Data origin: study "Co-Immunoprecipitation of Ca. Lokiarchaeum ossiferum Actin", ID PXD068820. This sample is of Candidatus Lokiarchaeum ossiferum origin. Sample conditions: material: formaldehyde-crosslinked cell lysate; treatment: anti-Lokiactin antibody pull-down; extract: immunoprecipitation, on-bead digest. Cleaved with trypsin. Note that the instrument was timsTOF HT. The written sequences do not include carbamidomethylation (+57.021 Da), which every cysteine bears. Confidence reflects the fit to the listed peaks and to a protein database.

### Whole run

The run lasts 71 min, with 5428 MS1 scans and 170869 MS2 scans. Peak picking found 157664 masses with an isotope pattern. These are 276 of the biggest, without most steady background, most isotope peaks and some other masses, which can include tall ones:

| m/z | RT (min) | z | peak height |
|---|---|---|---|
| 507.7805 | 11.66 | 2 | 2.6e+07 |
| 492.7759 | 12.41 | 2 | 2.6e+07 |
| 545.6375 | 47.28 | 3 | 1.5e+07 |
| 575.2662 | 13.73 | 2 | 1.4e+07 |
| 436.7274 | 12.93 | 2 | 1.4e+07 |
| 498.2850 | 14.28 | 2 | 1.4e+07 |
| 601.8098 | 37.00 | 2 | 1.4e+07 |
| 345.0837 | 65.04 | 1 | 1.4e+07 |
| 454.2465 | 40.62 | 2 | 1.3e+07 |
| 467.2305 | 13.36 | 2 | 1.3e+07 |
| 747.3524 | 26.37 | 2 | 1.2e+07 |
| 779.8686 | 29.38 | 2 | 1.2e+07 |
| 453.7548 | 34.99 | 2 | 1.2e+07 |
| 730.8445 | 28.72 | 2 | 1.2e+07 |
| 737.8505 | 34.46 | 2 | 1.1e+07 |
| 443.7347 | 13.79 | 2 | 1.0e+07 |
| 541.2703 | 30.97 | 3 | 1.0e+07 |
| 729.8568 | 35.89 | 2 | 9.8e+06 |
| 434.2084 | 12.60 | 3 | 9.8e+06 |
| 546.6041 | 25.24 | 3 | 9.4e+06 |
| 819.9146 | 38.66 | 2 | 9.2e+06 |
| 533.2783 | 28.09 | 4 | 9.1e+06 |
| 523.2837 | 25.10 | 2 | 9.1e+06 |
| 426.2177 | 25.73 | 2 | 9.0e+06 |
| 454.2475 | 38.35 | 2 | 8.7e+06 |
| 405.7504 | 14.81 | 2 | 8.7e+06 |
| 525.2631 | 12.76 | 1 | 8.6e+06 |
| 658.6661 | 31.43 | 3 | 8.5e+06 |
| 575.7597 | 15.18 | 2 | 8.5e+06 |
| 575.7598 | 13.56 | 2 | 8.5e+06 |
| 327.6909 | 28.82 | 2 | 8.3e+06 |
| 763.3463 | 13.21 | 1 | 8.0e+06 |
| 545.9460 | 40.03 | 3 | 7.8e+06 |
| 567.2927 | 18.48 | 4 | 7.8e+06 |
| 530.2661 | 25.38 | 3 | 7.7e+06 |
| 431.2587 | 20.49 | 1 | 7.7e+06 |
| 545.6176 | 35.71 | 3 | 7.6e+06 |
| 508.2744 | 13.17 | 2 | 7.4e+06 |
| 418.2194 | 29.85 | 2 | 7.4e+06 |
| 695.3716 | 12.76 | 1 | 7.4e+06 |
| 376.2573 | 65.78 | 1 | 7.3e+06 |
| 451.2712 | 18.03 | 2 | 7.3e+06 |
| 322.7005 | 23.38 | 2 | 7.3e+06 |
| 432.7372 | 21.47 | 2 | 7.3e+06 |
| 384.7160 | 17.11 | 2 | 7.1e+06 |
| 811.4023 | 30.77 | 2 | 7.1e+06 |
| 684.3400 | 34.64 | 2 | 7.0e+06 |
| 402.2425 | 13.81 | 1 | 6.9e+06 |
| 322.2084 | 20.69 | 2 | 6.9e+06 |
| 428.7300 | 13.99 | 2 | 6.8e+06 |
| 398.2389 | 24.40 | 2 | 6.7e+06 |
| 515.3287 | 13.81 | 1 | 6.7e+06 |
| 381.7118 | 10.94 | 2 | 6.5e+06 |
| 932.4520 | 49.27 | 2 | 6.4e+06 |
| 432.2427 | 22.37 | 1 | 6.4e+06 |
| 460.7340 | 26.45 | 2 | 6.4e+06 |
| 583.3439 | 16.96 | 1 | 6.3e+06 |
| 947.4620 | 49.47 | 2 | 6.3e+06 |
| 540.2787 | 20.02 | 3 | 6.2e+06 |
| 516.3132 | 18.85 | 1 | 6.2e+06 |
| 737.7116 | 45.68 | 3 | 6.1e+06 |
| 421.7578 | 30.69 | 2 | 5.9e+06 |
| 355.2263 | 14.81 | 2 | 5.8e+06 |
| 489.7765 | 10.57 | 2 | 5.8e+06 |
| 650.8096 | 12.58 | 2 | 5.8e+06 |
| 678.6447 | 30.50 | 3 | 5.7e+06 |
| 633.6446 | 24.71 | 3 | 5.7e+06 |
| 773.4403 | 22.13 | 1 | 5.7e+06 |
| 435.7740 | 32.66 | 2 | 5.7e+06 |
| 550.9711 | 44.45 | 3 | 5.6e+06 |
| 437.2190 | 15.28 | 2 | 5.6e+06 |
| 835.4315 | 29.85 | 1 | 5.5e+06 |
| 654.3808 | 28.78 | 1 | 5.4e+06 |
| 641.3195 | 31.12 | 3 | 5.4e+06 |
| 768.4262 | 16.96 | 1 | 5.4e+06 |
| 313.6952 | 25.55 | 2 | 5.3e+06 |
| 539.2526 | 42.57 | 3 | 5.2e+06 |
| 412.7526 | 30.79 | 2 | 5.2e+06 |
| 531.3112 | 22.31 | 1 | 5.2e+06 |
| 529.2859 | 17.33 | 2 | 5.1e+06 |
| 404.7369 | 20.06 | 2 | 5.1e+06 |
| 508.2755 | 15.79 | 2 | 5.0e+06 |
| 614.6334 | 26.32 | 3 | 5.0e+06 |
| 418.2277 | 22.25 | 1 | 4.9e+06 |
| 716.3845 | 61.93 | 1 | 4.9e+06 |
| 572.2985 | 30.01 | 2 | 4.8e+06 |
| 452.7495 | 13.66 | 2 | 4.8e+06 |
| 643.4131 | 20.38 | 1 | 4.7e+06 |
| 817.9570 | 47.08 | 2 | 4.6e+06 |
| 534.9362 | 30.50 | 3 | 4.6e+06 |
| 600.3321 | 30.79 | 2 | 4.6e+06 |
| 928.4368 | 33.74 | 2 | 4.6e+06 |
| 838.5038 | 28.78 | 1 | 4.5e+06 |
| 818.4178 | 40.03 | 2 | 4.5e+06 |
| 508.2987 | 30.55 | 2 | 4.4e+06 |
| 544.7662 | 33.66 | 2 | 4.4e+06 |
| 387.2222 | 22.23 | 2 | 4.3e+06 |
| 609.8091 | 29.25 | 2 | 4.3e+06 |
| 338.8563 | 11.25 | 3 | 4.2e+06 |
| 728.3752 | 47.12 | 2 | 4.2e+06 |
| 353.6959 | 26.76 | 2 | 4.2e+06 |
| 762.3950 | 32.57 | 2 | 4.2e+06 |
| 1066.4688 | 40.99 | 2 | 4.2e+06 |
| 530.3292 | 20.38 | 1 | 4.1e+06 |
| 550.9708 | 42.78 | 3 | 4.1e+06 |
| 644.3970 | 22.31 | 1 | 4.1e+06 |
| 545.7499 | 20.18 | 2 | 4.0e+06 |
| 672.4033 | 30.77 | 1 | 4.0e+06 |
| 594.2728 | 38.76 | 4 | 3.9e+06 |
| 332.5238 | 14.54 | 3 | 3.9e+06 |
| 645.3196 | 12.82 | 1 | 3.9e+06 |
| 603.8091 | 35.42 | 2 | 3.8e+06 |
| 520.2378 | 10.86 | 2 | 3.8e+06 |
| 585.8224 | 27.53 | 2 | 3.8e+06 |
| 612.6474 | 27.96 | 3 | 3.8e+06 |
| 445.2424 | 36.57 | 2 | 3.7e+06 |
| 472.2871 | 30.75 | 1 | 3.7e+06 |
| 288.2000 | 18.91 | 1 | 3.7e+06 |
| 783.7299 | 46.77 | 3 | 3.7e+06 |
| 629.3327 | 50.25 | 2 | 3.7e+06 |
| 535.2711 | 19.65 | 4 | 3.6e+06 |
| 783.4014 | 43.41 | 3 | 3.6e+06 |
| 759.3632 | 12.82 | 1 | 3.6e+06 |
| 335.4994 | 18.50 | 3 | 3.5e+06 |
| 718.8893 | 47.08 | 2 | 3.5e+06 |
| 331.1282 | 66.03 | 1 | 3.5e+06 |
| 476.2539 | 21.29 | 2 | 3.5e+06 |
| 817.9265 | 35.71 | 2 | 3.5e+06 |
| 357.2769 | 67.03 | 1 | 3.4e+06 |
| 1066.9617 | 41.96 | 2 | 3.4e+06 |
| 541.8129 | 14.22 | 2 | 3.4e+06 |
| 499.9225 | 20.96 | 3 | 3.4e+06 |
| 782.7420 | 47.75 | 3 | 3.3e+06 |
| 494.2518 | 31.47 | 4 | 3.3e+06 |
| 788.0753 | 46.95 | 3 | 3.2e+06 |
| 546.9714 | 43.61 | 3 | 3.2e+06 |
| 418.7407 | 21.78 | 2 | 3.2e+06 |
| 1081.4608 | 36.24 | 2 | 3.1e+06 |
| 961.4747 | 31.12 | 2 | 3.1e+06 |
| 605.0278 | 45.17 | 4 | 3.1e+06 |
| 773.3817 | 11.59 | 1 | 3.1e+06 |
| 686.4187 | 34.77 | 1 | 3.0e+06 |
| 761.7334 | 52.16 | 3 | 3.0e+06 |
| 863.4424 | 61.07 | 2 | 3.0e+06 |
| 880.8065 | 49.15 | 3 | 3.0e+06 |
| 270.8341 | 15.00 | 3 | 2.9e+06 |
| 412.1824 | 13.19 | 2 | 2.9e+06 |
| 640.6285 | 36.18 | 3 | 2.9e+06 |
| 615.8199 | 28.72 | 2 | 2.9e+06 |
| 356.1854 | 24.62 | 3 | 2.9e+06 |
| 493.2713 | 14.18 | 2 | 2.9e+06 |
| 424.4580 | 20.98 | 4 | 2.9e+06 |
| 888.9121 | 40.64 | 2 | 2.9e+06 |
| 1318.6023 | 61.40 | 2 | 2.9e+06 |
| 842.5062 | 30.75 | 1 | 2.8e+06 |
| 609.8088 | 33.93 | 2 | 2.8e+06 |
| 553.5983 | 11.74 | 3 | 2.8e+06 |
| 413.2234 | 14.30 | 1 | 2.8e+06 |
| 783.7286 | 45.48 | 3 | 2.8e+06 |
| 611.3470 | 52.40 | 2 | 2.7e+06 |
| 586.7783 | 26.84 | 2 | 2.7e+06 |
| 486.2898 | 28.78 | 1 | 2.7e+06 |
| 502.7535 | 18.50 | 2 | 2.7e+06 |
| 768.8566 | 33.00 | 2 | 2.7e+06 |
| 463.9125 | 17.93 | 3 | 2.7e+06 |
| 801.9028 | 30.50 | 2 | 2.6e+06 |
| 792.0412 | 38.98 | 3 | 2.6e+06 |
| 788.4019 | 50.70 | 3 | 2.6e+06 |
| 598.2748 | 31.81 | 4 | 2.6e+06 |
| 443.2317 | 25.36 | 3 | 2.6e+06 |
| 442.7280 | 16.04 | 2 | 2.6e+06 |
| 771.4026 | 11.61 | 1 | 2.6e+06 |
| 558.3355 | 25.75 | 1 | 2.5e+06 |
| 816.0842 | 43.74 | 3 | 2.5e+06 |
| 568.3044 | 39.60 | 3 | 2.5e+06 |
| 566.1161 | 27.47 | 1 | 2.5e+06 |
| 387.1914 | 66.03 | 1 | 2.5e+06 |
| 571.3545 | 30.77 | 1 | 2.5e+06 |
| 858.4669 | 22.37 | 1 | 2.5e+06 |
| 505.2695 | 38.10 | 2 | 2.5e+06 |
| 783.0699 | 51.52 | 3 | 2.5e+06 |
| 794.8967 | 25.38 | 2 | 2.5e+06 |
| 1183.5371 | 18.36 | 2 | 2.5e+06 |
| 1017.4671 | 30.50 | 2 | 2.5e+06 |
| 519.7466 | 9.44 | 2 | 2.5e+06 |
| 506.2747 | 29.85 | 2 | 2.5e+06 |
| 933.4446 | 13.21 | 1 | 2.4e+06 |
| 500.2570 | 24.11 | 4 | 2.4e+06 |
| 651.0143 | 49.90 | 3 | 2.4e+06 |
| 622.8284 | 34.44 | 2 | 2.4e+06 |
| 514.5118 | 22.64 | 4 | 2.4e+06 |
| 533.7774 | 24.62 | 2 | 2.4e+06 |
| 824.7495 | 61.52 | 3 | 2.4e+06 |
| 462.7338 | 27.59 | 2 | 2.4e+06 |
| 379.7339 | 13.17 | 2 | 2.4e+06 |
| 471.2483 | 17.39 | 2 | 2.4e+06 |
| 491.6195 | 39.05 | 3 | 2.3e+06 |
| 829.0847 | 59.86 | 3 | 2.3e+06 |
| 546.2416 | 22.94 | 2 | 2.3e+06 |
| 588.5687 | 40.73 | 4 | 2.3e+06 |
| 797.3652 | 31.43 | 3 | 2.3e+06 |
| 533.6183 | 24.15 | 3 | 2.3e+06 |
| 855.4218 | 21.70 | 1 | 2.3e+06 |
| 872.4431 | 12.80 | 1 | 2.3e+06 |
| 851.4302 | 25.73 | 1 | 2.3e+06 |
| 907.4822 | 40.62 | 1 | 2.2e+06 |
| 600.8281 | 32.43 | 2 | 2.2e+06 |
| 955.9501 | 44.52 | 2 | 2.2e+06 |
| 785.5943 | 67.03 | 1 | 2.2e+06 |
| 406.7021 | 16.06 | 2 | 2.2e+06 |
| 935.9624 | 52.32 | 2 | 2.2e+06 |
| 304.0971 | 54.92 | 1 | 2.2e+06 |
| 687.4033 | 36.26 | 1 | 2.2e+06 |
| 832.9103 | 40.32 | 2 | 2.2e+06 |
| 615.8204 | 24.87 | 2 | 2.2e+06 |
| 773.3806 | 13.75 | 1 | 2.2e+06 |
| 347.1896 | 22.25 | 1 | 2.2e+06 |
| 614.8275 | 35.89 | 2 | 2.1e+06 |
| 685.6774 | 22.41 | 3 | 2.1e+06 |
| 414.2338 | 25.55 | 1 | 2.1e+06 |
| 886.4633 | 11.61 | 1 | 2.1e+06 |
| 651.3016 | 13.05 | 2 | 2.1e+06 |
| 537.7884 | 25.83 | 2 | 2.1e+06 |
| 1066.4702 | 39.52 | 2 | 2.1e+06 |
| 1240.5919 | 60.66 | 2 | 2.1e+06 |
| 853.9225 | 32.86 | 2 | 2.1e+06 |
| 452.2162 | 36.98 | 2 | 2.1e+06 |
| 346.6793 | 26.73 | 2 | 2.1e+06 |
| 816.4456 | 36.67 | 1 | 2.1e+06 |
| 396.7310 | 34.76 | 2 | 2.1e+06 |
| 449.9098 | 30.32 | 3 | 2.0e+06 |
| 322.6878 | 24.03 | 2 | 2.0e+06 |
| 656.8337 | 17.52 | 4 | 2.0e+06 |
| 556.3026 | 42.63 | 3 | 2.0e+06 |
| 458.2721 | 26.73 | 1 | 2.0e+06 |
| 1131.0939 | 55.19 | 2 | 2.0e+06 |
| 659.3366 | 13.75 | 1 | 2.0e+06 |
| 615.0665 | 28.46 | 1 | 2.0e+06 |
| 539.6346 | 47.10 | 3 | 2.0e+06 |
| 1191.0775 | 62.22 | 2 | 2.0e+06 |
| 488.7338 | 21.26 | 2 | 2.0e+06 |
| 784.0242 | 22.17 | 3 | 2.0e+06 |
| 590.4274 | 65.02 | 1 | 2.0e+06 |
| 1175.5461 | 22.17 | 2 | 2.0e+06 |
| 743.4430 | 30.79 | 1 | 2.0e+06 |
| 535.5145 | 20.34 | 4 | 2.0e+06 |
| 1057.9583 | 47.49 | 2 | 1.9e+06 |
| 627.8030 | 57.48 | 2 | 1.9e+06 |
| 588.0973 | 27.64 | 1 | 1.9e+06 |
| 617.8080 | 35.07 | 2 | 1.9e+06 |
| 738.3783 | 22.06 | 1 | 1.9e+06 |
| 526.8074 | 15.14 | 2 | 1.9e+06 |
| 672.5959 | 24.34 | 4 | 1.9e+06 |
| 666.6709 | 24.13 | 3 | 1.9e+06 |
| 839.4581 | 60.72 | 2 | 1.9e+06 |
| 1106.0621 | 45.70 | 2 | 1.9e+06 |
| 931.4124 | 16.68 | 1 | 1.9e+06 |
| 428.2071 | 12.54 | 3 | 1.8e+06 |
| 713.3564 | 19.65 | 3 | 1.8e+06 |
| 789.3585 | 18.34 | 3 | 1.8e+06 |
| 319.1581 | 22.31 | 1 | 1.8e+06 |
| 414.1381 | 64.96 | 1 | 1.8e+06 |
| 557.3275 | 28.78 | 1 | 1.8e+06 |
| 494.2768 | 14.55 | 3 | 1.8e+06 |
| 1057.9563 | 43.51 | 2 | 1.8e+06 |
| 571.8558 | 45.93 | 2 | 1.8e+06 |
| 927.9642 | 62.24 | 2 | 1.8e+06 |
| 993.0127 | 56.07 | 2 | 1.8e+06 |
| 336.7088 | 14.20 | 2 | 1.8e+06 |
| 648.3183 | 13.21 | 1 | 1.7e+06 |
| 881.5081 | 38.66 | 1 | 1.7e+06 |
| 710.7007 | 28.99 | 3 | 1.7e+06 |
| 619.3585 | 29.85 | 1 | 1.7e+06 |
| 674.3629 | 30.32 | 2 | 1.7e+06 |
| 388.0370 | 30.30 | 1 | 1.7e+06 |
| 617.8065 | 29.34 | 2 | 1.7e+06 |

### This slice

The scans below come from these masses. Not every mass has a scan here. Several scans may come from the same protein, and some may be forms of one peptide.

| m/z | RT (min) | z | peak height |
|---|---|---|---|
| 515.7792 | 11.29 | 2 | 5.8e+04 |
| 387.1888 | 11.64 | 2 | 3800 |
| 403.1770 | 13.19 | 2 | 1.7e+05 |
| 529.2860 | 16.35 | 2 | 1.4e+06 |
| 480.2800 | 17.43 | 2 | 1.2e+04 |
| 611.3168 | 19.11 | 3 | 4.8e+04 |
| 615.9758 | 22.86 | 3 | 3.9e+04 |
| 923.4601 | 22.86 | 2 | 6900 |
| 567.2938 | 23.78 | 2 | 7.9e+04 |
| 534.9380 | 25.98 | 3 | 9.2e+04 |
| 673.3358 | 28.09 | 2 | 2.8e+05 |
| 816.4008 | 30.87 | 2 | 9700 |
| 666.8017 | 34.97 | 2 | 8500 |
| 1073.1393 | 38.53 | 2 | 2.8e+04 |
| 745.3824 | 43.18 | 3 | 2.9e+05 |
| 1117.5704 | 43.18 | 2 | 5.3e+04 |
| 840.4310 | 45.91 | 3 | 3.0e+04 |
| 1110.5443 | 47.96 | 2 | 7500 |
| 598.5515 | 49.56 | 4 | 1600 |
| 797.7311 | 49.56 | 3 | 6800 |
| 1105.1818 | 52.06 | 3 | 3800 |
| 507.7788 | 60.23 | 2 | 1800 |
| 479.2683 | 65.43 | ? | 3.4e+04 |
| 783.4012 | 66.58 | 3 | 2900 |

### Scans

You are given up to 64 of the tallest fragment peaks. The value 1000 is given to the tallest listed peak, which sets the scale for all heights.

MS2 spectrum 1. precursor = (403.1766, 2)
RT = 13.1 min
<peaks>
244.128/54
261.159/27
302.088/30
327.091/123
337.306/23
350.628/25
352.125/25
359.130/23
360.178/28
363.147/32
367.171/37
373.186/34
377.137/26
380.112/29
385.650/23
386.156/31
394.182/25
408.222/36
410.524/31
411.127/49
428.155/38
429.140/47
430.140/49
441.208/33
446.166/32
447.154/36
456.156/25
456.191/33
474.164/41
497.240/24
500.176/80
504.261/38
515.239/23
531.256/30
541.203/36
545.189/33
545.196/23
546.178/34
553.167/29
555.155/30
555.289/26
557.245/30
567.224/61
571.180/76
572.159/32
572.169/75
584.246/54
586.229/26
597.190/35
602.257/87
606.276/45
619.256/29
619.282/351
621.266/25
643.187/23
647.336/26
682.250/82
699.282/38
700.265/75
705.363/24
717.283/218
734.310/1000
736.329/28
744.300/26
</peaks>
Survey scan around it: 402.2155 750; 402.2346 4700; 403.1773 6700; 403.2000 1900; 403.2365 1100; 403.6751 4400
Peak labels:
- y2-NH3, 244.128
- y2, 261.159
- internal DNN[Ammonia-loss], 327.091
- y3, 408.222
- internal DNN[Ammonia-loss]F, 474.164
- b5, 545.196
- y5-NH3, 602.257
- y5, 619.282
- y6-NH3, 717.283
- y6, 734.310
Best candidate: ADNN[Ammonia-loss]FNK
Chance of being right: 0.15
Could also be: ADN[Ammonia-loss]NFNK (prob. 0.15)

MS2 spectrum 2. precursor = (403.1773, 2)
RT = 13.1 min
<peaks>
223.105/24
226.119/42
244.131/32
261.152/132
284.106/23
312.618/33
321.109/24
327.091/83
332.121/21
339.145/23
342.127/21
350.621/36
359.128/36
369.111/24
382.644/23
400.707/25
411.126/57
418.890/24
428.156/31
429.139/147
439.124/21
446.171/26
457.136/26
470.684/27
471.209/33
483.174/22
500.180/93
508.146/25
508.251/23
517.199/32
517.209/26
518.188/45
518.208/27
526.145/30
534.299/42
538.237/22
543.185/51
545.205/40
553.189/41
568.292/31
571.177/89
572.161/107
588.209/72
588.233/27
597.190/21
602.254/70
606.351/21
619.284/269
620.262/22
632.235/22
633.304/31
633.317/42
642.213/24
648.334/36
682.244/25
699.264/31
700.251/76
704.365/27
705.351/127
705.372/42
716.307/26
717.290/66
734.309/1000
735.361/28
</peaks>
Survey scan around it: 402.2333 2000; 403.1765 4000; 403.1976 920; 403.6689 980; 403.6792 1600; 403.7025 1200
Peak labels: -
Best candidate: unknown

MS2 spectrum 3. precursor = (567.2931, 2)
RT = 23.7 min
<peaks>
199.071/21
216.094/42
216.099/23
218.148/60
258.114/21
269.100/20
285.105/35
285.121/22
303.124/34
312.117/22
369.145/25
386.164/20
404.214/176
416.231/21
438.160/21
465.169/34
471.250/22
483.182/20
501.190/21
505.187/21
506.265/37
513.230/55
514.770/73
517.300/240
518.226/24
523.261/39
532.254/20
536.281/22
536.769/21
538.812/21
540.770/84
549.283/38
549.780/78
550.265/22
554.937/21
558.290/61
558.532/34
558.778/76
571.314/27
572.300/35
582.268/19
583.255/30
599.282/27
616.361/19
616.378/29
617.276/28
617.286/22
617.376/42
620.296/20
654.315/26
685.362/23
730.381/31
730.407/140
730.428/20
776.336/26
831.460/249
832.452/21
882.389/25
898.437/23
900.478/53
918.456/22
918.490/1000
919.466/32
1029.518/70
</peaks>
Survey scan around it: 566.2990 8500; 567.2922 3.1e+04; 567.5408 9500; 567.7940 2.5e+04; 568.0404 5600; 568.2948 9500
Peak labels:
- b2-NH3, 199.071
- b2, 216.099
- y2, 218.148
- b3-H2O, 285.121
- b3, 303.124
- b4-H2O, 386.164
- y4, 404.214
- y8^2, 416.231
- b5-NH3, 501.190
- y10-H2O^2, 514.770
- y5, 517.300
- b5, 518.226
- precursor-H2O^2, 558.290
- precursor-NH3^2, 558.778
- b6-H2O, 599.282
- y6, 616.361
- b6, 617.286
- b7, 730.381
- y7, 730.407
- y8, 831.460
- b9-H2O, 898.437
- y9-H2O, 900.478
- y9, 918.490
- y10-NH3, 1029.518
Best candidate: SQSTNVLGEAK
Chance of being right: 0.99
Could also be: none found

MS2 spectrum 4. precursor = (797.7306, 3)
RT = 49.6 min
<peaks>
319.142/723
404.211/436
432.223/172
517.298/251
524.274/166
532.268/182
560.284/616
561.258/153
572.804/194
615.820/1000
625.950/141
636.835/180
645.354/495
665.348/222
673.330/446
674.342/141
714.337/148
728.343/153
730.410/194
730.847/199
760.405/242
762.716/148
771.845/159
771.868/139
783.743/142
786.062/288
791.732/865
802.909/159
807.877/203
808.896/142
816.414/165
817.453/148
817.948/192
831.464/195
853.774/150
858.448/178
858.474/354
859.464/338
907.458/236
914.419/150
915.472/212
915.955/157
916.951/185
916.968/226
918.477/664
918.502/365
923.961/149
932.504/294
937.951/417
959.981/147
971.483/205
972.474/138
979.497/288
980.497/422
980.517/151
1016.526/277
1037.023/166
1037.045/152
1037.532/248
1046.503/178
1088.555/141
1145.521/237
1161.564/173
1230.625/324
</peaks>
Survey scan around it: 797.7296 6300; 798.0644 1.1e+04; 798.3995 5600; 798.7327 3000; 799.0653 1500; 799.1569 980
Compared with scan 3, this peptide measures about 1257.60 Da heavier. Recurring here: scan 3's y4, y5, y7, y8 and y9.
Peak labels:
- b3, 319.142
- y4, 404.211
- b4, 432.223
- y5, 517.298
- b5, 560.284
- y12^2, 615.820
- b12^2, 673.330
- b13-H2O^2, 728.343
- y7, 730.410
- y14^2, 730.847
- b7, 760.405
- b14-H2O^2, 771.868
- precursor-H2O^3, 791.732
- y15-NH3^2, 807.877
- y8, 831.464
- y17-H2O^2, 907.458
- y9, 918.477
- b17^2, 937.951
- y18-H2O^2, 971.483
- y18^2, 980.497
- y19^2, 1037.023
- y19^2 isotope, 1037.532
- b10, 1161.564
- y12, 1230.625
Best candidate: NGFIQSLK[Carbamyl]DDPSQSTNVLGEAK
Chance of being right: 0.85
Could also be: none found

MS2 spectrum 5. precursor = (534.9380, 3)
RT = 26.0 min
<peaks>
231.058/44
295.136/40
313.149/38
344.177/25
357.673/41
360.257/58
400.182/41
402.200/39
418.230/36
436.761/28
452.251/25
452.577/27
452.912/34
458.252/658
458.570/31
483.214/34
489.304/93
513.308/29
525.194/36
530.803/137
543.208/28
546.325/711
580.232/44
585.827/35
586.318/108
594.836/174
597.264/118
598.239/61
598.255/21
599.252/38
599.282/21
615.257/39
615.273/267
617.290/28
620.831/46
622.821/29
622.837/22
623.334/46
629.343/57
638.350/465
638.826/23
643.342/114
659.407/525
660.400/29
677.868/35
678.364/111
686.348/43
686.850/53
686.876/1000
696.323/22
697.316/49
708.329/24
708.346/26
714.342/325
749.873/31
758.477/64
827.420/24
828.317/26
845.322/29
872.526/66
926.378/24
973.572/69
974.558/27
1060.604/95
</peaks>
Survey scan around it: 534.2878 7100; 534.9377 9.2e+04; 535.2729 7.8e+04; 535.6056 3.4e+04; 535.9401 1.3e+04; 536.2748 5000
Peak labels:
- b2, 231.058
- internal PSQ, 313.149
- y3, 360.257
- internal PSQS, 400.182
- internal STNV, 402.200
- y8^2, 436.761
- y13^3, 458.252
- y4, 489.304
- b5-H2O, 525.194
- y10^2, 530.803
- b5, 543.208
- y5, 546.325
- y11-H2O^2, 585.827
- y11-NH3^2, 586.318
- y11^2, 594.836
- internal PSQSTN, 615.273
- y12-H2O^2, 629.343
- y12^2, 638.350
- y6, 659.407
- y13-H2O^2, 677.868
- y13-NH3^2, 678.364
- y13^2, 686.876
- y7, 758.477
- b8-NH3, 828.317
- b8, 845.322
- y8, 872.526
- b9-H2O, 926.378
- y9, 973.572
- y10, 1060.604
Best candidate: DDPSQSTNVLGEAK[Methyl]K
Chance of being right: 0.75
Could also be: DDPSQSTNVLGE[Methyl]AKK (prob. 0.05); DDPSQSTNVLGEAKK[Methyl] (prob. 0.05)

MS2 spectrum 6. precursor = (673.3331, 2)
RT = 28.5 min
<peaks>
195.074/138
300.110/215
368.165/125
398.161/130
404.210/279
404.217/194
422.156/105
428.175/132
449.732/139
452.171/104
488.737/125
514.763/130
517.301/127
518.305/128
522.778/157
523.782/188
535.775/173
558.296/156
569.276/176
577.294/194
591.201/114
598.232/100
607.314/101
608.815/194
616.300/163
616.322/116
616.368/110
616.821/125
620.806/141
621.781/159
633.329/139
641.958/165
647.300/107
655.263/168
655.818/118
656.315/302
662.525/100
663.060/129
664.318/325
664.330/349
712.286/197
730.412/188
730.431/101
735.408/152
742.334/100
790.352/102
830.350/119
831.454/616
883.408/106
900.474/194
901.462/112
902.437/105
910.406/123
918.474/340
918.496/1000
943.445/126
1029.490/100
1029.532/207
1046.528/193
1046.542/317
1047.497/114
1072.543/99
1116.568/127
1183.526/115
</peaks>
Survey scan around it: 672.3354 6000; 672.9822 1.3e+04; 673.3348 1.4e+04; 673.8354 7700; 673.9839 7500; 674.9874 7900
Against scan 3, this peptide measures about 212.08 Da heavier. Shared peaks include scan 3's y4, y5, y6, y7, y8 and y9. Moved by the same mass: scan 3's b2 to 428.175 (b4 here).
Peak labels:
- b2-H2O, 195.074
- y4, 404.217
- b4, 428.175
- y10-H2O^2, 514.763
- y5, 517.301
- y10^2, 523.782
- y11-H2O^2, 558.296
- y12-NH3^2, 607.314
- y6, 616.368
- precursor-H2O^2, 664.330
- b7-H2O, 712.286
- y7, 730.412
- y8, 831.454
- y9-H2O, 900.474
- y9-NH3, 901.462
- y9, 918.496
- y10-NH3, 1029.532
- y10, 1046.542
- y11-NH3, 1116.568
Best candidate: DPSQSTNVLGEAK
Chance of being right: 0.99
Could also be: none found

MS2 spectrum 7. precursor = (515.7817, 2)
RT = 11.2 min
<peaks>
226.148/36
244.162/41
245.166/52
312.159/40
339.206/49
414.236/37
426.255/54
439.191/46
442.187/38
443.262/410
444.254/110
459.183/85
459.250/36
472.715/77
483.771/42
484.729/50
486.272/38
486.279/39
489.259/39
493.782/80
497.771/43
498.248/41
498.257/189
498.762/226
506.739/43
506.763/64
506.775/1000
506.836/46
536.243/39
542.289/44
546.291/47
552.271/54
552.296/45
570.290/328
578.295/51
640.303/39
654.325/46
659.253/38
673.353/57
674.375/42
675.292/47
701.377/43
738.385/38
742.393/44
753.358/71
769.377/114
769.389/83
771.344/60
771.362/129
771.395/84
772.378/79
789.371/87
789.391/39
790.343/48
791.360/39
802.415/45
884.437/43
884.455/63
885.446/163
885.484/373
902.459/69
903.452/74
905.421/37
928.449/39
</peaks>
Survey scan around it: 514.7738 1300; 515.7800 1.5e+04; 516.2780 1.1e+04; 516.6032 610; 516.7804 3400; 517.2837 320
Peak labels:
- b3-NH3, 339.206
- internal NESQ, 459.183
- y4, 459.250
- precursor-H2O^2, 506.775
- y5, 546.291
- y7-H2O, 771.362
- b7, 771.395
- y7, 789.371
- b8, 884.455
- y8-NH3, 885.446
- y8, 902.459
Best candidate: KLNESQAP[Oxidation]K
Chance of being right: 0.45
Could also be: none found

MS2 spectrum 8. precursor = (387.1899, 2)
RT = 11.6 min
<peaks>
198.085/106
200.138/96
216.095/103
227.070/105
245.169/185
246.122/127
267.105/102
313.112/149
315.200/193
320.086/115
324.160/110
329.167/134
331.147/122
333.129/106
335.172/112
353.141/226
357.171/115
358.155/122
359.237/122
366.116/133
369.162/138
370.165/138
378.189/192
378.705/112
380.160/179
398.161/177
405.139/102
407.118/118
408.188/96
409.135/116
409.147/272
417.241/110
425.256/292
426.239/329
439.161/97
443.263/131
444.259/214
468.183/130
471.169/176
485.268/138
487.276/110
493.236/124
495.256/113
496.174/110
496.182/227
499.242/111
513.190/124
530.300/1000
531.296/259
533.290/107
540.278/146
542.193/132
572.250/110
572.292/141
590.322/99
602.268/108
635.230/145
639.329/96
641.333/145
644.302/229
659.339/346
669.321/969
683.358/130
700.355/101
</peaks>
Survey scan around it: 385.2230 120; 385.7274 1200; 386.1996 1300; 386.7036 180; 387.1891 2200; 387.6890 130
Peak labels:
- a2, 216.095
- b2-NH3, 227.070
- b3-H2O, 313.112
- y3, 315.200
- precursor-H2O^2, 378.189
- y4-NH3, 426.239
- y4, 443.263
- b5-NH3, 513.190
- y5, 530.300
- y6-H2O, 641.333
- y6, 659.339
Best candidate: NESQAPK
Chance of being right: 0.95
Could also be: none found

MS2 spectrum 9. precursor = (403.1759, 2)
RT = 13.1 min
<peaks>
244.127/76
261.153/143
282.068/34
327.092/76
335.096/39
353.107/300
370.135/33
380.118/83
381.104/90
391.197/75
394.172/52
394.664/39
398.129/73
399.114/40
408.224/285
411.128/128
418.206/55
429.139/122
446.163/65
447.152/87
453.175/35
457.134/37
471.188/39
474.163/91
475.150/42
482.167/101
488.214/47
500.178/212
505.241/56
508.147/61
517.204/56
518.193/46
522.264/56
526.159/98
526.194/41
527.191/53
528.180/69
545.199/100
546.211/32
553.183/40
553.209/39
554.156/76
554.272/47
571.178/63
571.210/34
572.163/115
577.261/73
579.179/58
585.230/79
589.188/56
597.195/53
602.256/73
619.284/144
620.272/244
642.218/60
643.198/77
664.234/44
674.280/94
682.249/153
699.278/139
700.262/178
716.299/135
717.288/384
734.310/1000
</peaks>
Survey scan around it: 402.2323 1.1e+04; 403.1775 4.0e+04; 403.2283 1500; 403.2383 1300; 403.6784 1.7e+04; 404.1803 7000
Peak labels:
- y2-NH3, 244.127
- y2, 261.153
- internal DNN[Ammonia-loss], 327.092
- a4, 370.135
- b4-H2O, 380.118
- b4-NH3, 381.104
- y3-NH3, 391.197
- precursor-H2O^2, 394.172
- precursor-NH3^2, 394.664
- b4, 398.129
- y3, 408.224
- internal DNN[Ammonia-loss]F, 474.163
- y4-NH3, 488.214
- y4, 505.241
- a5, 517.204
- b5-H2O, 527.191
- b5, 545.199
- y5-NH3, 602.256
- y5, 619.284
- b6-NH3, 642.218
- y6-H2O, 716.299
- y6-NH3, 717.288
- y6, 734.310
Best candidate: ADNN[Ammonia-loss]FNK
Chance of being right: 0.45
Could also be: ADN[Ammonia-loss]NFNK (prob. 0.30)

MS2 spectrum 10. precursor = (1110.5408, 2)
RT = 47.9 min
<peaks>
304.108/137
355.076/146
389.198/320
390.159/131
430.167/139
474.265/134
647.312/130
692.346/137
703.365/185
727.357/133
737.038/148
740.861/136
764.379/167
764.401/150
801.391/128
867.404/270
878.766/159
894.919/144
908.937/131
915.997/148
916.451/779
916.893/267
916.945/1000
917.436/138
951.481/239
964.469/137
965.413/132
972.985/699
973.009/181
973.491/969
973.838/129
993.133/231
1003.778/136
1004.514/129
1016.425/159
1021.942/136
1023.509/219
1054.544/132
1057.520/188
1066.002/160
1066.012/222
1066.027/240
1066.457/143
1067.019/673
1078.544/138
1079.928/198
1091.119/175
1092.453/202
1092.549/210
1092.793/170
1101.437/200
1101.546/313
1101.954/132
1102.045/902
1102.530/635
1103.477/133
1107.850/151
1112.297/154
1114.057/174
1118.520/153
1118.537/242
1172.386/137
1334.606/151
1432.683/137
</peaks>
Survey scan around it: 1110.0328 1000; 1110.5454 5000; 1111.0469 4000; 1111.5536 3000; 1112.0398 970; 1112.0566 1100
Peak labels:
- y4, 389.198
- b6, 647.312
- y7, 703.365
- b15-NH3^2, 801.391
- y17^2, 894.919
- b17^2, 916.451
- b17^2 isotope, 916.945
- y18^2, 951.481
- b18-NH3^2, 964.469
- b18^2, 972.985
- b18^2 isotope, 973.491
- b20-NH3^2, 1057.520
- b20^2, 1066.012
- precursor-H2O^2, 1101.546
- precursor-NH3^2, 1102.045
- y11, 1102.530
- b10, 1118.537
Best candidate: NGFIQSLKDDPSQSTNVLGEA
Chance of being right: 0.75
Could also be: none found

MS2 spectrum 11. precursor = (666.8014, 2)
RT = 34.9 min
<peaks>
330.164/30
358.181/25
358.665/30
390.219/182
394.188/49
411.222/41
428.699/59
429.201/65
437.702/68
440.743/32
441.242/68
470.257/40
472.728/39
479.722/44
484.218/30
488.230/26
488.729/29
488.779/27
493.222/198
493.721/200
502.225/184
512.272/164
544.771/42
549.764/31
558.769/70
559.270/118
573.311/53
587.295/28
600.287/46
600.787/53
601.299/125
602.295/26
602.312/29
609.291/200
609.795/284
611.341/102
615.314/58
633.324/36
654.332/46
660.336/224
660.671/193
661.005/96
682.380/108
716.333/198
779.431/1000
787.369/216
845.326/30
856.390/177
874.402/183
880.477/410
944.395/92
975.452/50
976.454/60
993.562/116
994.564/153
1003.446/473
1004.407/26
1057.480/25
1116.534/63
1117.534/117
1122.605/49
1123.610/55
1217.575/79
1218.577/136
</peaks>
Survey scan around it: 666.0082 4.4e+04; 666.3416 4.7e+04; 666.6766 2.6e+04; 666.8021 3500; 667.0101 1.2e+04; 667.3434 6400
Peak labels:
- y5-H2O, 470.257
- y6, 602.312
- b8, 845.326
- b9, 944.395
- b10, 1057.480
- y12, 1217.575
Best candidate: DDPSQSTNVLGEA
Chance of being right: 0.70
Could also be: none found

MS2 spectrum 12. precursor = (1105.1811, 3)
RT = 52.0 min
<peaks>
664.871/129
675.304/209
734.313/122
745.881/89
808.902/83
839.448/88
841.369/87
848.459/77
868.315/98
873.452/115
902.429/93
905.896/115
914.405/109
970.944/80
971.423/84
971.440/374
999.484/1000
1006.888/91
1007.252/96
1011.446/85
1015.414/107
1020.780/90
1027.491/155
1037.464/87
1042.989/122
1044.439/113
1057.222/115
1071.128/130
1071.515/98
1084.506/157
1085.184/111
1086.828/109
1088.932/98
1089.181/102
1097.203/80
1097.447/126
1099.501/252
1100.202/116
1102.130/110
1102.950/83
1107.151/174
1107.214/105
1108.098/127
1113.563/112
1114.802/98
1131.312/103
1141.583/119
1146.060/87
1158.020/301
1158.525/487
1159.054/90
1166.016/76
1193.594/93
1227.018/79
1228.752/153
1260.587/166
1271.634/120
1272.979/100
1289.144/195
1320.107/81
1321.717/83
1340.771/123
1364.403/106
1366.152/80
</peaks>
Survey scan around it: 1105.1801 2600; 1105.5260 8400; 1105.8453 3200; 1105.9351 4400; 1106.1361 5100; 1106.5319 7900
Peak labels:
- y5, 675.304
- y7, 902.429
- b15-NH3^2, 905.896
- b15^2, 914.405
- b16^2, 970.944
- y8, 999.484
- b17^2, 1027.491
- b9-NH3, 1044.439
- b18^2, 1084.506
- precursor-NH3^3, 1099.501
- b19^2, 1158.020
- b19^2 isotope, 1158.525
- b22^2, 1320.107
Best candidate: ADNNFNKEQQNAFYE[Methyl]ILNM[Oxidation]PNLNEEQR
Chance of being right: 0.15
Could also be: ADNNFNK[Methyl]EQQNAFYEILNM[Oxidation]PNLNEEQR (prob. 0.10); ADNNFNKE[Methyl]QQNAFYEILNM[Oxidation]PNLNEEQR (prob. 0.05); AD[Methyl]NNFNKEQQNAFYEILNM[Oxidation]PNLNEEQR (prob. 0.05)

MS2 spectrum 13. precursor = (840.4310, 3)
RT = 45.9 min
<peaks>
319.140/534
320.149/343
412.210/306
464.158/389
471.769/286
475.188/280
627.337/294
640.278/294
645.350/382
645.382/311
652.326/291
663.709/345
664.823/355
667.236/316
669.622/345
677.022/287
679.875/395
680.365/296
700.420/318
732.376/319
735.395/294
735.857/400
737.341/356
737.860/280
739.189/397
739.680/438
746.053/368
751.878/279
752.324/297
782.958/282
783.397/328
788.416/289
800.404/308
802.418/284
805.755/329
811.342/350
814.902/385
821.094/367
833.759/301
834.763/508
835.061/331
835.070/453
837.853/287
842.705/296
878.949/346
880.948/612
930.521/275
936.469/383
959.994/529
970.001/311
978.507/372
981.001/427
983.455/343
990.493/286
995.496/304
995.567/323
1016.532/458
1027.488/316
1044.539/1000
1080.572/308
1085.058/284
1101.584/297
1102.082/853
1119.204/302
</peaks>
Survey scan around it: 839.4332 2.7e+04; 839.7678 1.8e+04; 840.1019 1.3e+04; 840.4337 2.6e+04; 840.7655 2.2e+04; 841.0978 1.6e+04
Peak labels:
- b3, 319.140
- y9-NH3^2, 471.769
- y6, 645.382
- y13^2, 679.875
- b13^2, 737.341
- y22^3, 802.418
- precursor-NH3^3, 834.763
- y19^2, 1044.539
Best candidate: NGFIQSLK[Carbamyl]DDPSQSTNVLGEAKK
Chance of being right: 0.35
Could also be: none found

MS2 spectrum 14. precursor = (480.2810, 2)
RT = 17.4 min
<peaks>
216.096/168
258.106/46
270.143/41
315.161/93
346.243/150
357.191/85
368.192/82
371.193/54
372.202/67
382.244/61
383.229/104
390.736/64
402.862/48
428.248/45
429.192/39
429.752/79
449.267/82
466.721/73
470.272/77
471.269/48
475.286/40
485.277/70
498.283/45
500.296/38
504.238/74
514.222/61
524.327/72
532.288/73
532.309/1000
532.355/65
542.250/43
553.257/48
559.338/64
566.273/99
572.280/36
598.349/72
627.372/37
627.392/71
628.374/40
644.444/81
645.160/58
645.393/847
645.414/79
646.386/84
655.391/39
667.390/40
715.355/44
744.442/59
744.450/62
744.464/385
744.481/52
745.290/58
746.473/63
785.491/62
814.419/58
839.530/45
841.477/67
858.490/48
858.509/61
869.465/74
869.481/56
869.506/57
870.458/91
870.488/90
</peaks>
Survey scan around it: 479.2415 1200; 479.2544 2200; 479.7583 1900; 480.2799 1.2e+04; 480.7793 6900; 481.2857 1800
Peak labels:
- b2, 216.096
- internal GEA, 258.106
- b3, 315.161
- y3, 346.243
- internal LGEA, 371.193
- b4, 428.248
- y8^2, 429.752
- precursor-H2O^2, 471.269
- y4, 475.286
- b5, 485.277
- y5, 532.309
- y6-H2O, 627.392
- y6-NH3, 628.374
- y6, 645.393
- y7, 744.464
- y8-NH3, 841.477
- y8, 858.509
Best candidate: TNVLGEAKK
Chance of being right: 0.99
Could also be: none found

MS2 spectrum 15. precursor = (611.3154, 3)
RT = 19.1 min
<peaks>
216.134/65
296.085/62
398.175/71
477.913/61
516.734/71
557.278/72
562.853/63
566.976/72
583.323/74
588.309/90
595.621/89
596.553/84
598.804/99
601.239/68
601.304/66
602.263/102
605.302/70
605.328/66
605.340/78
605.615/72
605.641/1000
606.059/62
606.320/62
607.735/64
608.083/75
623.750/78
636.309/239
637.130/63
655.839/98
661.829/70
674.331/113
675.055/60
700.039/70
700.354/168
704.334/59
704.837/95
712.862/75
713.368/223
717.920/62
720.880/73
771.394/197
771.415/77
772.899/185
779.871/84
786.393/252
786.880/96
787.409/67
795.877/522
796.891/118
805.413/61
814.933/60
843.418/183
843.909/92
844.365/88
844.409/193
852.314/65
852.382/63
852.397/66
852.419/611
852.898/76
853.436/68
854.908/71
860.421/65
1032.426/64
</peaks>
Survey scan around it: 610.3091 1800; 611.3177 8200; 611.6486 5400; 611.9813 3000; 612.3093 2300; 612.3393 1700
Peak labels:
- precursor-H2O^3, 605.302
- precursor-NH3^3, 605.641
- y5, 636.309
- b12^2, 655.839
- y12^2, 674.331
- b6, 700.354
- b13-NH3^2, 704.334
- b13-NH3^2 isotope, 704.837
- b13^2, 712.862
- b7, 771.394
- b14^2, 786.393
- y14-H2O^2, 786.880
- y14^2, 795.877
- b15^2, 843.418
- y15-NH3^2, 843.909
- y15^2, 852.419
Best candidate: KLNESQAPK[Methyl]ADNNFNK
Chance of being right: 0.50
Could also be: KLNESQAPKAD[Methyl]NNFNK (prob. 0.35)

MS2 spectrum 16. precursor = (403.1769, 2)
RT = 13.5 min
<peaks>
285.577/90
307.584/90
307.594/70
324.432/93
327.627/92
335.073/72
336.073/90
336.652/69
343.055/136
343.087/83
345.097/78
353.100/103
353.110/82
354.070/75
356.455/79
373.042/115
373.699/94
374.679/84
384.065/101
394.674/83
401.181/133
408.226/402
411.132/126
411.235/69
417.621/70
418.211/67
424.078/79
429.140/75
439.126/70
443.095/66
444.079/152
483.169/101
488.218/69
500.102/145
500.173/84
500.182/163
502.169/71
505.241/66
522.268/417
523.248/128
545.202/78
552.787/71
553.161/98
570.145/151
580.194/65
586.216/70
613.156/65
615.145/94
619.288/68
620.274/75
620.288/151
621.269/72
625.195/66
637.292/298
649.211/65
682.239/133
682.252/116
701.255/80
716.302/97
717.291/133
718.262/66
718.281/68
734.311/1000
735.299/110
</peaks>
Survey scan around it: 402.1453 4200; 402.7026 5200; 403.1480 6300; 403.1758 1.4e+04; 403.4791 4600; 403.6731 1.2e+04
Peak labels:
- y3, 408.226
- y4-NH3, 488.218
- y4, 505.241
- b5, 545.202
- y5, 619.288
- y6-H2O, 716.302
- y6-NH3, 717.291
- y6, 734.311
Best candidate: ADNN[Ammonia-loss]FNK
Chance of being right: 0.35
Could also be: ADN[Ammonia-loss]NFNK (prob. 0.30)

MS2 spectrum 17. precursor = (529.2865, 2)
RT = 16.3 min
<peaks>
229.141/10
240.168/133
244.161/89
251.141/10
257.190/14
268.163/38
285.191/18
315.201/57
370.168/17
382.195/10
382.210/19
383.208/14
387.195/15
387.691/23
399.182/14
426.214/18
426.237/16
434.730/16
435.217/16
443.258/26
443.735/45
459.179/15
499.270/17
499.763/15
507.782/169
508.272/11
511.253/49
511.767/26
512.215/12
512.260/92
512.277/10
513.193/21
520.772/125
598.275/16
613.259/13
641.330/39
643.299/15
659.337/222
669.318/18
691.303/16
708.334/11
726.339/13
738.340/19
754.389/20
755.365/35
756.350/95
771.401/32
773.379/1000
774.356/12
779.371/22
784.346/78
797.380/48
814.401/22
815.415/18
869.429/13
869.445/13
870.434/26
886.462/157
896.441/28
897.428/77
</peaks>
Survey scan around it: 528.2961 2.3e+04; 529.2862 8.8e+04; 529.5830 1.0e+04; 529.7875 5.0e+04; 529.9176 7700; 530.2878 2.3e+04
Against scan 8, this peptide measures about 284.19 Da heavier. Shared peaks include scan 8's y3, y4 and y6.
Peak labels:
- y2, 244.161
- b2-NH3, 268.163
- b2, 285.191
- y3, 315.201
- b3-NH3, 382.210
- y7^2, 387.195
- y4-NH3, 426.237
- y8-H2O^2, 434.730
- y8-NH3^2, 435.217
- y4, 443.258
- y8^2, 443.735
- internal NESQ, 459.179
- b4-NH3, 511.253
- y5-H2O, 512.277
- precursor-NH3^2, 520.772
- b5-NH3, 598.275
- y6-H2O, 641.330
- y6, 659.337
- b6-NH3, 726.339
- y7-H2O, 755.365
- y7-NH3, 756.350
- y7, 773.379
- b7-NH3, 797.380
- b7, 814.401
- y8-NH3, 869.429
- y8, 886.462
Best candidate: [Carbamyl]-KLNESQAPK
Chance of being right: 0.85
Could also be: K[Carbamyl]LNESQAPK (prob. 0.05)

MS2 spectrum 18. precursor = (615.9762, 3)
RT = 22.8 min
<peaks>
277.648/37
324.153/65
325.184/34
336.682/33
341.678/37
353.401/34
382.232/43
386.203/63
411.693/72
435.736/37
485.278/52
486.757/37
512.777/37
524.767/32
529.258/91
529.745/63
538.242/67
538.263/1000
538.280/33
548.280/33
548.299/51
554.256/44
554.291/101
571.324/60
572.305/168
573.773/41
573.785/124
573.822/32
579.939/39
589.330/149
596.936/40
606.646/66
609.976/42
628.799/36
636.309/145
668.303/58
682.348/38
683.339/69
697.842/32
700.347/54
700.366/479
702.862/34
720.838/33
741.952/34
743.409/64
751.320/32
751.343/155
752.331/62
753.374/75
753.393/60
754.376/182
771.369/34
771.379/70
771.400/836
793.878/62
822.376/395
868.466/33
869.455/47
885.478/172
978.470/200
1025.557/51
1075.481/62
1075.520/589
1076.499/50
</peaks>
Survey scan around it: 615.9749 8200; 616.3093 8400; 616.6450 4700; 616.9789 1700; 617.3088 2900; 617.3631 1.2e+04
Peak labels:
- b5-H2O^2, 277.648
- b6-H2O^2, 341.678
- b7^2, 386.203
- y7^2, 411.693
- b4, 485.278
- b9^2, 512.777
- y9-H2O^2, 529.258
- y9-NH3^2, 529.745
- y9^2, 538.263
- b10^2, 548.299
- internal PK[Formyl]ADN, 554.256
- b5-H2O, 554.291
- b5, 572.305
- y10^2, 573.785
- precursor-H2O^3, 609.976
- y11-H2O^2, 628.799
- y5, 636.309
- internal PK[Formyl]ADNN, 668.303
- b6-H2O, 682.348
- b6-NH3, 683.339
- b6, 700.366
- a7, 743.409
- y6, 751.343
- b7-H2O, 753.393
- b7-NH3, 754.376
- b7, 771.400
- y14-H2O^2, 793.878
- y7, 822.376
- b8, 868.466
- y8, 978.470
- y9, 1075.520
Best candidate: KLNESQAPK[Formyl]ADNNFNK
Chance of being right: 0.90
Could also be: none found

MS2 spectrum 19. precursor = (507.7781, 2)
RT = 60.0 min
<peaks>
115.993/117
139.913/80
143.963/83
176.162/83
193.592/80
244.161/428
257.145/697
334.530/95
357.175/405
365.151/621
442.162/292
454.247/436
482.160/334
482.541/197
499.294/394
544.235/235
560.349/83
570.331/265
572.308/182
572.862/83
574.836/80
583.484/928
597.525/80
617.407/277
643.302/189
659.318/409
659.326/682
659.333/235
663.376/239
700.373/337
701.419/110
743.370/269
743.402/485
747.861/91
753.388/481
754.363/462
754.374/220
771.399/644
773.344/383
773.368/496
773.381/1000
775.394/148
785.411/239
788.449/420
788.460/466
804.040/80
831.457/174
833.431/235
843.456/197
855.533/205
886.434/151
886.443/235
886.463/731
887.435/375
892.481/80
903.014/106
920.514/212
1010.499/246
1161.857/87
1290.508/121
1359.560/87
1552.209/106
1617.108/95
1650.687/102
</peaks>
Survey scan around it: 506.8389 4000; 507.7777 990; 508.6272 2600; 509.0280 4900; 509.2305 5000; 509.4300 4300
Against scan 17, the neutral mass is about 43.02 Da lighter. Shared peaks include that scan's y2, y6, y7 and y8. Shifted by that mass: scan 17's b7 to 771.399.
Peak labels:
- y2, 244.161
- internal LNE, 357.175
- b5, 572.308
- y6, 659.333
- b6, 700.373
- a7, 743.402
- b7-H2O, 753.388
- b7-NH3, 754.374
- b7, 771.399
- y7, 773.381
- y8, 886.463
Best candidate: KLNESQAPK
Chance of being right: 0.98
Could also be: none found

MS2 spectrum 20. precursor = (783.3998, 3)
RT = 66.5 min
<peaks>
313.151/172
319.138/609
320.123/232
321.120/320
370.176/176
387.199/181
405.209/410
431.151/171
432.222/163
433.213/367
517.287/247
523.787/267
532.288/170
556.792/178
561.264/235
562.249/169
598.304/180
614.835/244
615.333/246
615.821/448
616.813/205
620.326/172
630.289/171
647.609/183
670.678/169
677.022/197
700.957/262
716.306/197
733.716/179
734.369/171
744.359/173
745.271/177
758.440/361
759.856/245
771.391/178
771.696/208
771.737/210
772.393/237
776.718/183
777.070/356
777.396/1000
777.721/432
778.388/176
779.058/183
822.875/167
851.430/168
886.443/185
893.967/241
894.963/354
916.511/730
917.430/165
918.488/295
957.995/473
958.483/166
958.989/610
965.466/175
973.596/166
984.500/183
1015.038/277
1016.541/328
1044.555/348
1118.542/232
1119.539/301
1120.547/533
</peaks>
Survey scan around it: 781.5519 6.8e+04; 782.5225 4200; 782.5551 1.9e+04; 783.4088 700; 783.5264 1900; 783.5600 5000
Compared with scan 4, this peptide measures about 42.99 Da lighter. The peaks in common include scan 4's b3, b4, y9 and y12^2. Moved by the same mass, divided by the ion's charge: scan 4's y18^2 to 958.989.
Peak labels:
- internal PSQ, 313.151
- b3, 319.138
- b4, 432.222
- y10^2, 523.787
- y12^2, 615.821
- b6-NH3, 630.289
- precursor-H2O^3, 777.396
- precursor-NH3^3, 777.721
- y16^2, 851.430
- y17-NH3^2, 886.443
- y17^2, 894.963
- y9, 918.488
- y18^2, 958.989
- b10, 1118.542
- b10 isotope, 1119.539
Best candidate: NGFIQSLKDDPSQSTNVLGEAK
Chance of being right: 0.90
Could also be: none found

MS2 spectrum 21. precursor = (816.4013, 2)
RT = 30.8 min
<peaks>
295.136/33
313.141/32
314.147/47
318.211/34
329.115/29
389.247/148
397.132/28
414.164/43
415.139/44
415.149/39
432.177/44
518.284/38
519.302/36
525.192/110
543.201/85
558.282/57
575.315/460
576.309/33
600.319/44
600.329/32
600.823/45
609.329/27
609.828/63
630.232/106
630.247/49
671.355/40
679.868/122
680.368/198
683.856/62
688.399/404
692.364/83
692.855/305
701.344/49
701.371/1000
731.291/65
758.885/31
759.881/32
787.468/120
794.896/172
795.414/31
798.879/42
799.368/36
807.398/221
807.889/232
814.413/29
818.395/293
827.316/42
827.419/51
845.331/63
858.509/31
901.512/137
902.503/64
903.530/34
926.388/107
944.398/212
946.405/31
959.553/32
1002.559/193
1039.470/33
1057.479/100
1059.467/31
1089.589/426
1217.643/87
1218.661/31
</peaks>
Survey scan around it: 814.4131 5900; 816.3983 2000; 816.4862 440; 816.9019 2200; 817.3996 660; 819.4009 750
Peak labels:
- y2, 318.211
- y3, 389.247
- b4-H2O, 397.132
- b4, 415.149
- b5-H2O, 525.192
- b5, 543.201
- y5-NH3, 558.282
- y5, 575.315
- y11-H2O^2, 600.319
- y11-H2O^2 isotope, 600.823
- y11^2, 609.329
- b6, 630.232
- y6, 688.399
- y13-H2O^2, 692.364
- y13-NH3^2, 692.855
- y13^2, 701.371
- b7, 731.291
- y14^2, 758.885
- y7, 787.468
- precursor-H2O^2, 807.398
- precursor-NH3^2, 807.889
- b8-H2O, 827.316
- b8, 845.331
- y8, 901.512
- b9-H2O, 926.388
- b9, 944.398
- y9, 1002.559
- b10-H2O, 1039.470
- b10, 1057.479
- y10, 1089.589
- y11, 1217.643
Best candidate: DDPSQSTNVLGEAK[Carbamyl]K
Chance of being right: 0.90
Could also be: none found

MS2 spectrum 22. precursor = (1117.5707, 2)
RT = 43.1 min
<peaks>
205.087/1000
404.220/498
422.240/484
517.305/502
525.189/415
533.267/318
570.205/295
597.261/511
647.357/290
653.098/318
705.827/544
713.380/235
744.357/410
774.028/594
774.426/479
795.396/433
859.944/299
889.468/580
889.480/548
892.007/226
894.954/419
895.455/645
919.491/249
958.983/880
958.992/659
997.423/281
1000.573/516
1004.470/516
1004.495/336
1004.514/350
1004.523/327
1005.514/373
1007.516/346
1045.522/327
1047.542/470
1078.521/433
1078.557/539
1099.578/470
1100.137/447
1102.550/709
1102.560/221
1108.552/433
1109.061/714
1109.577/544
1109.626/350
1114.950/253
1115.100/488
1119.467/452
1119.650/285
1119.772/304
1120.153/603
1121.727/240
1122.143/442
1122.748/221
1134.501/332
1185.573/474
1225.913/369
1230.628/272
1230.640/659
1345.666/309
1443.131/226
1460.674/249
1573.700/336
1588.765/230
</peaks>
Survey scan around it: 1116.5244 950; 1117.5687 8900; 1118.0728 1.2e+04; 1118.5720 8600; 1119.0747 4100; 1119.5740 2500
Compared with scan 20, the neutral mass is about 114.05 Da lighter. The peaks in common include scan 20's y17^2 and y18^2. Moved by the same mass: that scan's b10 to 1004.514 (b9 here).
Peak labels:
- y4, 404.220
- y5, 517.305
- b5, 533.267
- y7-NH3, 713.380
- b14-NH3^2, 744.357
- b8, 889.480
- y17^2, 894.954
- y17^2 isotope, 895.455
- y18^2, 958.983
- b9, 1004.514
- b9 isotope, 1005.514
- precursor-H2O^2, 1108.552
- precursor-NH3^2, 1109.061
- y12, 1230.628
- y13, 1345.666
- y14, 1460.674
- y15, 1588.765
Best candidate: GFIQSLKDDPSQSTNVLGEAK
Chance of being right: 0.90
Could also be: none found

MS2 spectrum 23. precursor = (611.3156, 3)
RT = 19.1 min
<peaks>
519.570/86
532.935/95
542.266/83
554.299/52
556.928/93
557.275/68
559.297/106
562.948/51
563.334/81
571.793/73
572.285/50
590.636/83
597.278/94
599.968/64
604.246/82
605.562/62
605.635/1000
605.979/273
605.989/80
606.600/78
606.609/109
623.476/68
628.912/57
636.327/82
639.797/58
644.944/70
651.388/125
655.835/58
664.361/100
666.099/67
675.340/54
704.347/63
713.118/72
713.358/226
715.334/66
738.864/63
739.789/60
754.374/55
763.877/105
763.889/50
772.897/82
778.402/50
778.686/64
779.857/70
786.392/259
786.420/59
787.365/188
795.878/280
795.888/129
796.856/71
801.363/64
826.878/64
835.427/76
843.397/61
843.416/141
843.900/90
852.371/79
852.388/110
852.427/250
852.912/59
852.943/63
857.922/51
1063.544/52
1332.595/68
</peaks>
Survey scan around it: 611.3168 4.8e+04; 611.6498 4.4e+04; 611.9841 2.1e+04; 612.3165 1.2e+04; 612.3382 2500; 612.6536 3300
Peak labels:
- b5-H2O, 554.299
- precursor-NH3^3, 605.635
- b12^2, 655.835
- b13-NH3^2, 704.347
- y13^2, 738.864
- b7-NH3, 754.374
- b14^2, 786.392
- y14-NH3^2, 787.365
- y14^2, 795.878
- b15^2, 843.416
- y15-NH3^2, 843.900
- y15^2, 852.427
Best candidate: KLNESQAPK[Methyl]ADNNFNK
Chance of being right: 0.20
Could also be: KLNESQAPKAD[Methyl]NNFNK (prob. 0.15)

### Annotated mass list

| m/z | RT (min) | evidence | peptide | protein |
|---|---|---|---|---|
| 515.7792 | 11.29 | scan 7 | KLNESQAP[Oxidation]K (only a guess) | spa of Staphylococcus aureus, a contaminant, if the peptide is right |
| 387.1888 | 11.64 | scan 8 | NESQAPK | spa of Staphylococcus aureus, a contaminant |
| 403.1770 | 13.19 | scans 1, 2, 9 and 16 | ADNN[Ammonia-loss]FNK (only a guess) | spa of Staphylococcus aureus, a contaminant, if the peptide is right |
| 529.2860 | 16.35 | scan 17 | [Carbamyl]-KLNESQAPK (site uncertain) | spa of Staphylococcus aureus, a contaminant |
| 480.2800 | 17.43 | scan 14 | TNVLGEAKK | spa of Staphylococcus aureus, a contaminant |
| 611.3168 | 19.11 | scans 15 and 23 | KLNESQAPK[Methyl]ADNNFNK (site uncertain) | spa of Staphylococcus aureus, a contaminant |
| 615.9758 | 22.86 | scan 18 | KLNESQAPK[Formyl]ADNNFNK | spa of Staphylococcus aureus, a contaminant |
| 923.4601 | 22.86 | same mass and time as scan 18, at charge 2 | KLNESQAPK[Formyl]ADNNFNK | spa of Staphylococcus aureus, a contaminant |
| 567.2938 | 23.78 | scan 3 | SQSTNVLGEAK | spa of Staphylococcus aureus, a contaminant |
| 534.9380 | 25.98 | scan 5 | DDPSQSTNVLGEAK[Methyl]K (site uncertain) | spa of Staphylococcus aureus, a contaminant |
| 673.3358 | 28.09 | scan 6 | DPSQSTNVLGEAK | spa of Staphylococcus aureus, a contaminant |
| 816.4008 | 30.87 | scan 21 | DDPSQSTNVLGEAK[Carbamyl]K | spa of Staphylococcus aureus, a contaminant |
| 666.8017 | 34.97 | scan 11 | DDPSQSTNVLGEA (uncertain) | spa of Staphylococcus aureus, a contaminant, if the peptide is right |
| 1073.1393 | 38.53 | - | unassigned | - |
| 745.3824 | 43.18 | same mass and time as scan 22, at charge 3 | GFIQSLKDDPSQSTNVLGEAK | spa of Staphylococcus aureus, a contaminant |
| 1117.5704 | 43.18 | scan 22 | GFIQSLKDDPSQSTNVLGEAK | spa of Staphylococcus aureus, a contaminant |
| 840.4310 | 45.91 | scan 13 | NGFIQSLK[Carbamyl]DDPSQSTNVLGEAKK (only a guess) | spa of Staphylococcus aureus, a contaminant, if the peptide is right |
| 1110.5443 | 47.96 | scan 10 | NGFIQSLKDDPSQSTNVLGEA (uncertain) | spa of Staphylococcus aureus, a contaminant, if the peptide is right |
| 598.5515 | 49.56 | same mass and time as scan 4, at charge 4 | NGFIQSLK[Carbamyl]DDPSQSTNVLGEAK | spa of Staphylococcus aureus, a contaminant |
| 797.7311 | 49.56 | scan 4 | NGFIQSLK[Carbamyl]DDPSQSTNVLGEAK | spa of Staphylococcus aureus, a contaminant |
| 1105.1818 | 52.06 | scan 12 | ADNNFNKEQQNAFYE[Methyl]ILNM[Oxidation]PNLNEEQR (only a guess) | spa of Staphylococcus aureus, a contaminant, if the peptide is right |
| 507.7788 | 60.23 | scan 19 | KLNESQAPK | spa of Staphylococcus aureus, a contaminant |
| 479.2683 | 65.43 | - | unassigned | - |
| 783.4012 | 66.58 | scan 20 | NGFIQSLKDDPSQSTNVLGEAK | spa of Staphylococcus aureus, a contaminant |

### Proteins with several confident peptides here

- Scans 3, 4, 5, 6, 8, 14, 15, 17, 18, 19, 20, 21 and 22: 9 peptides of Immunoglobulin G-binding protein A (spa, P38507, Staphylococcus aureus), a common contaminant. These scans cover residues 123-160 of its 508 residues. Scans 1, 7, 9, 10, 11, 12, 13, 16 and 23 may belong here too.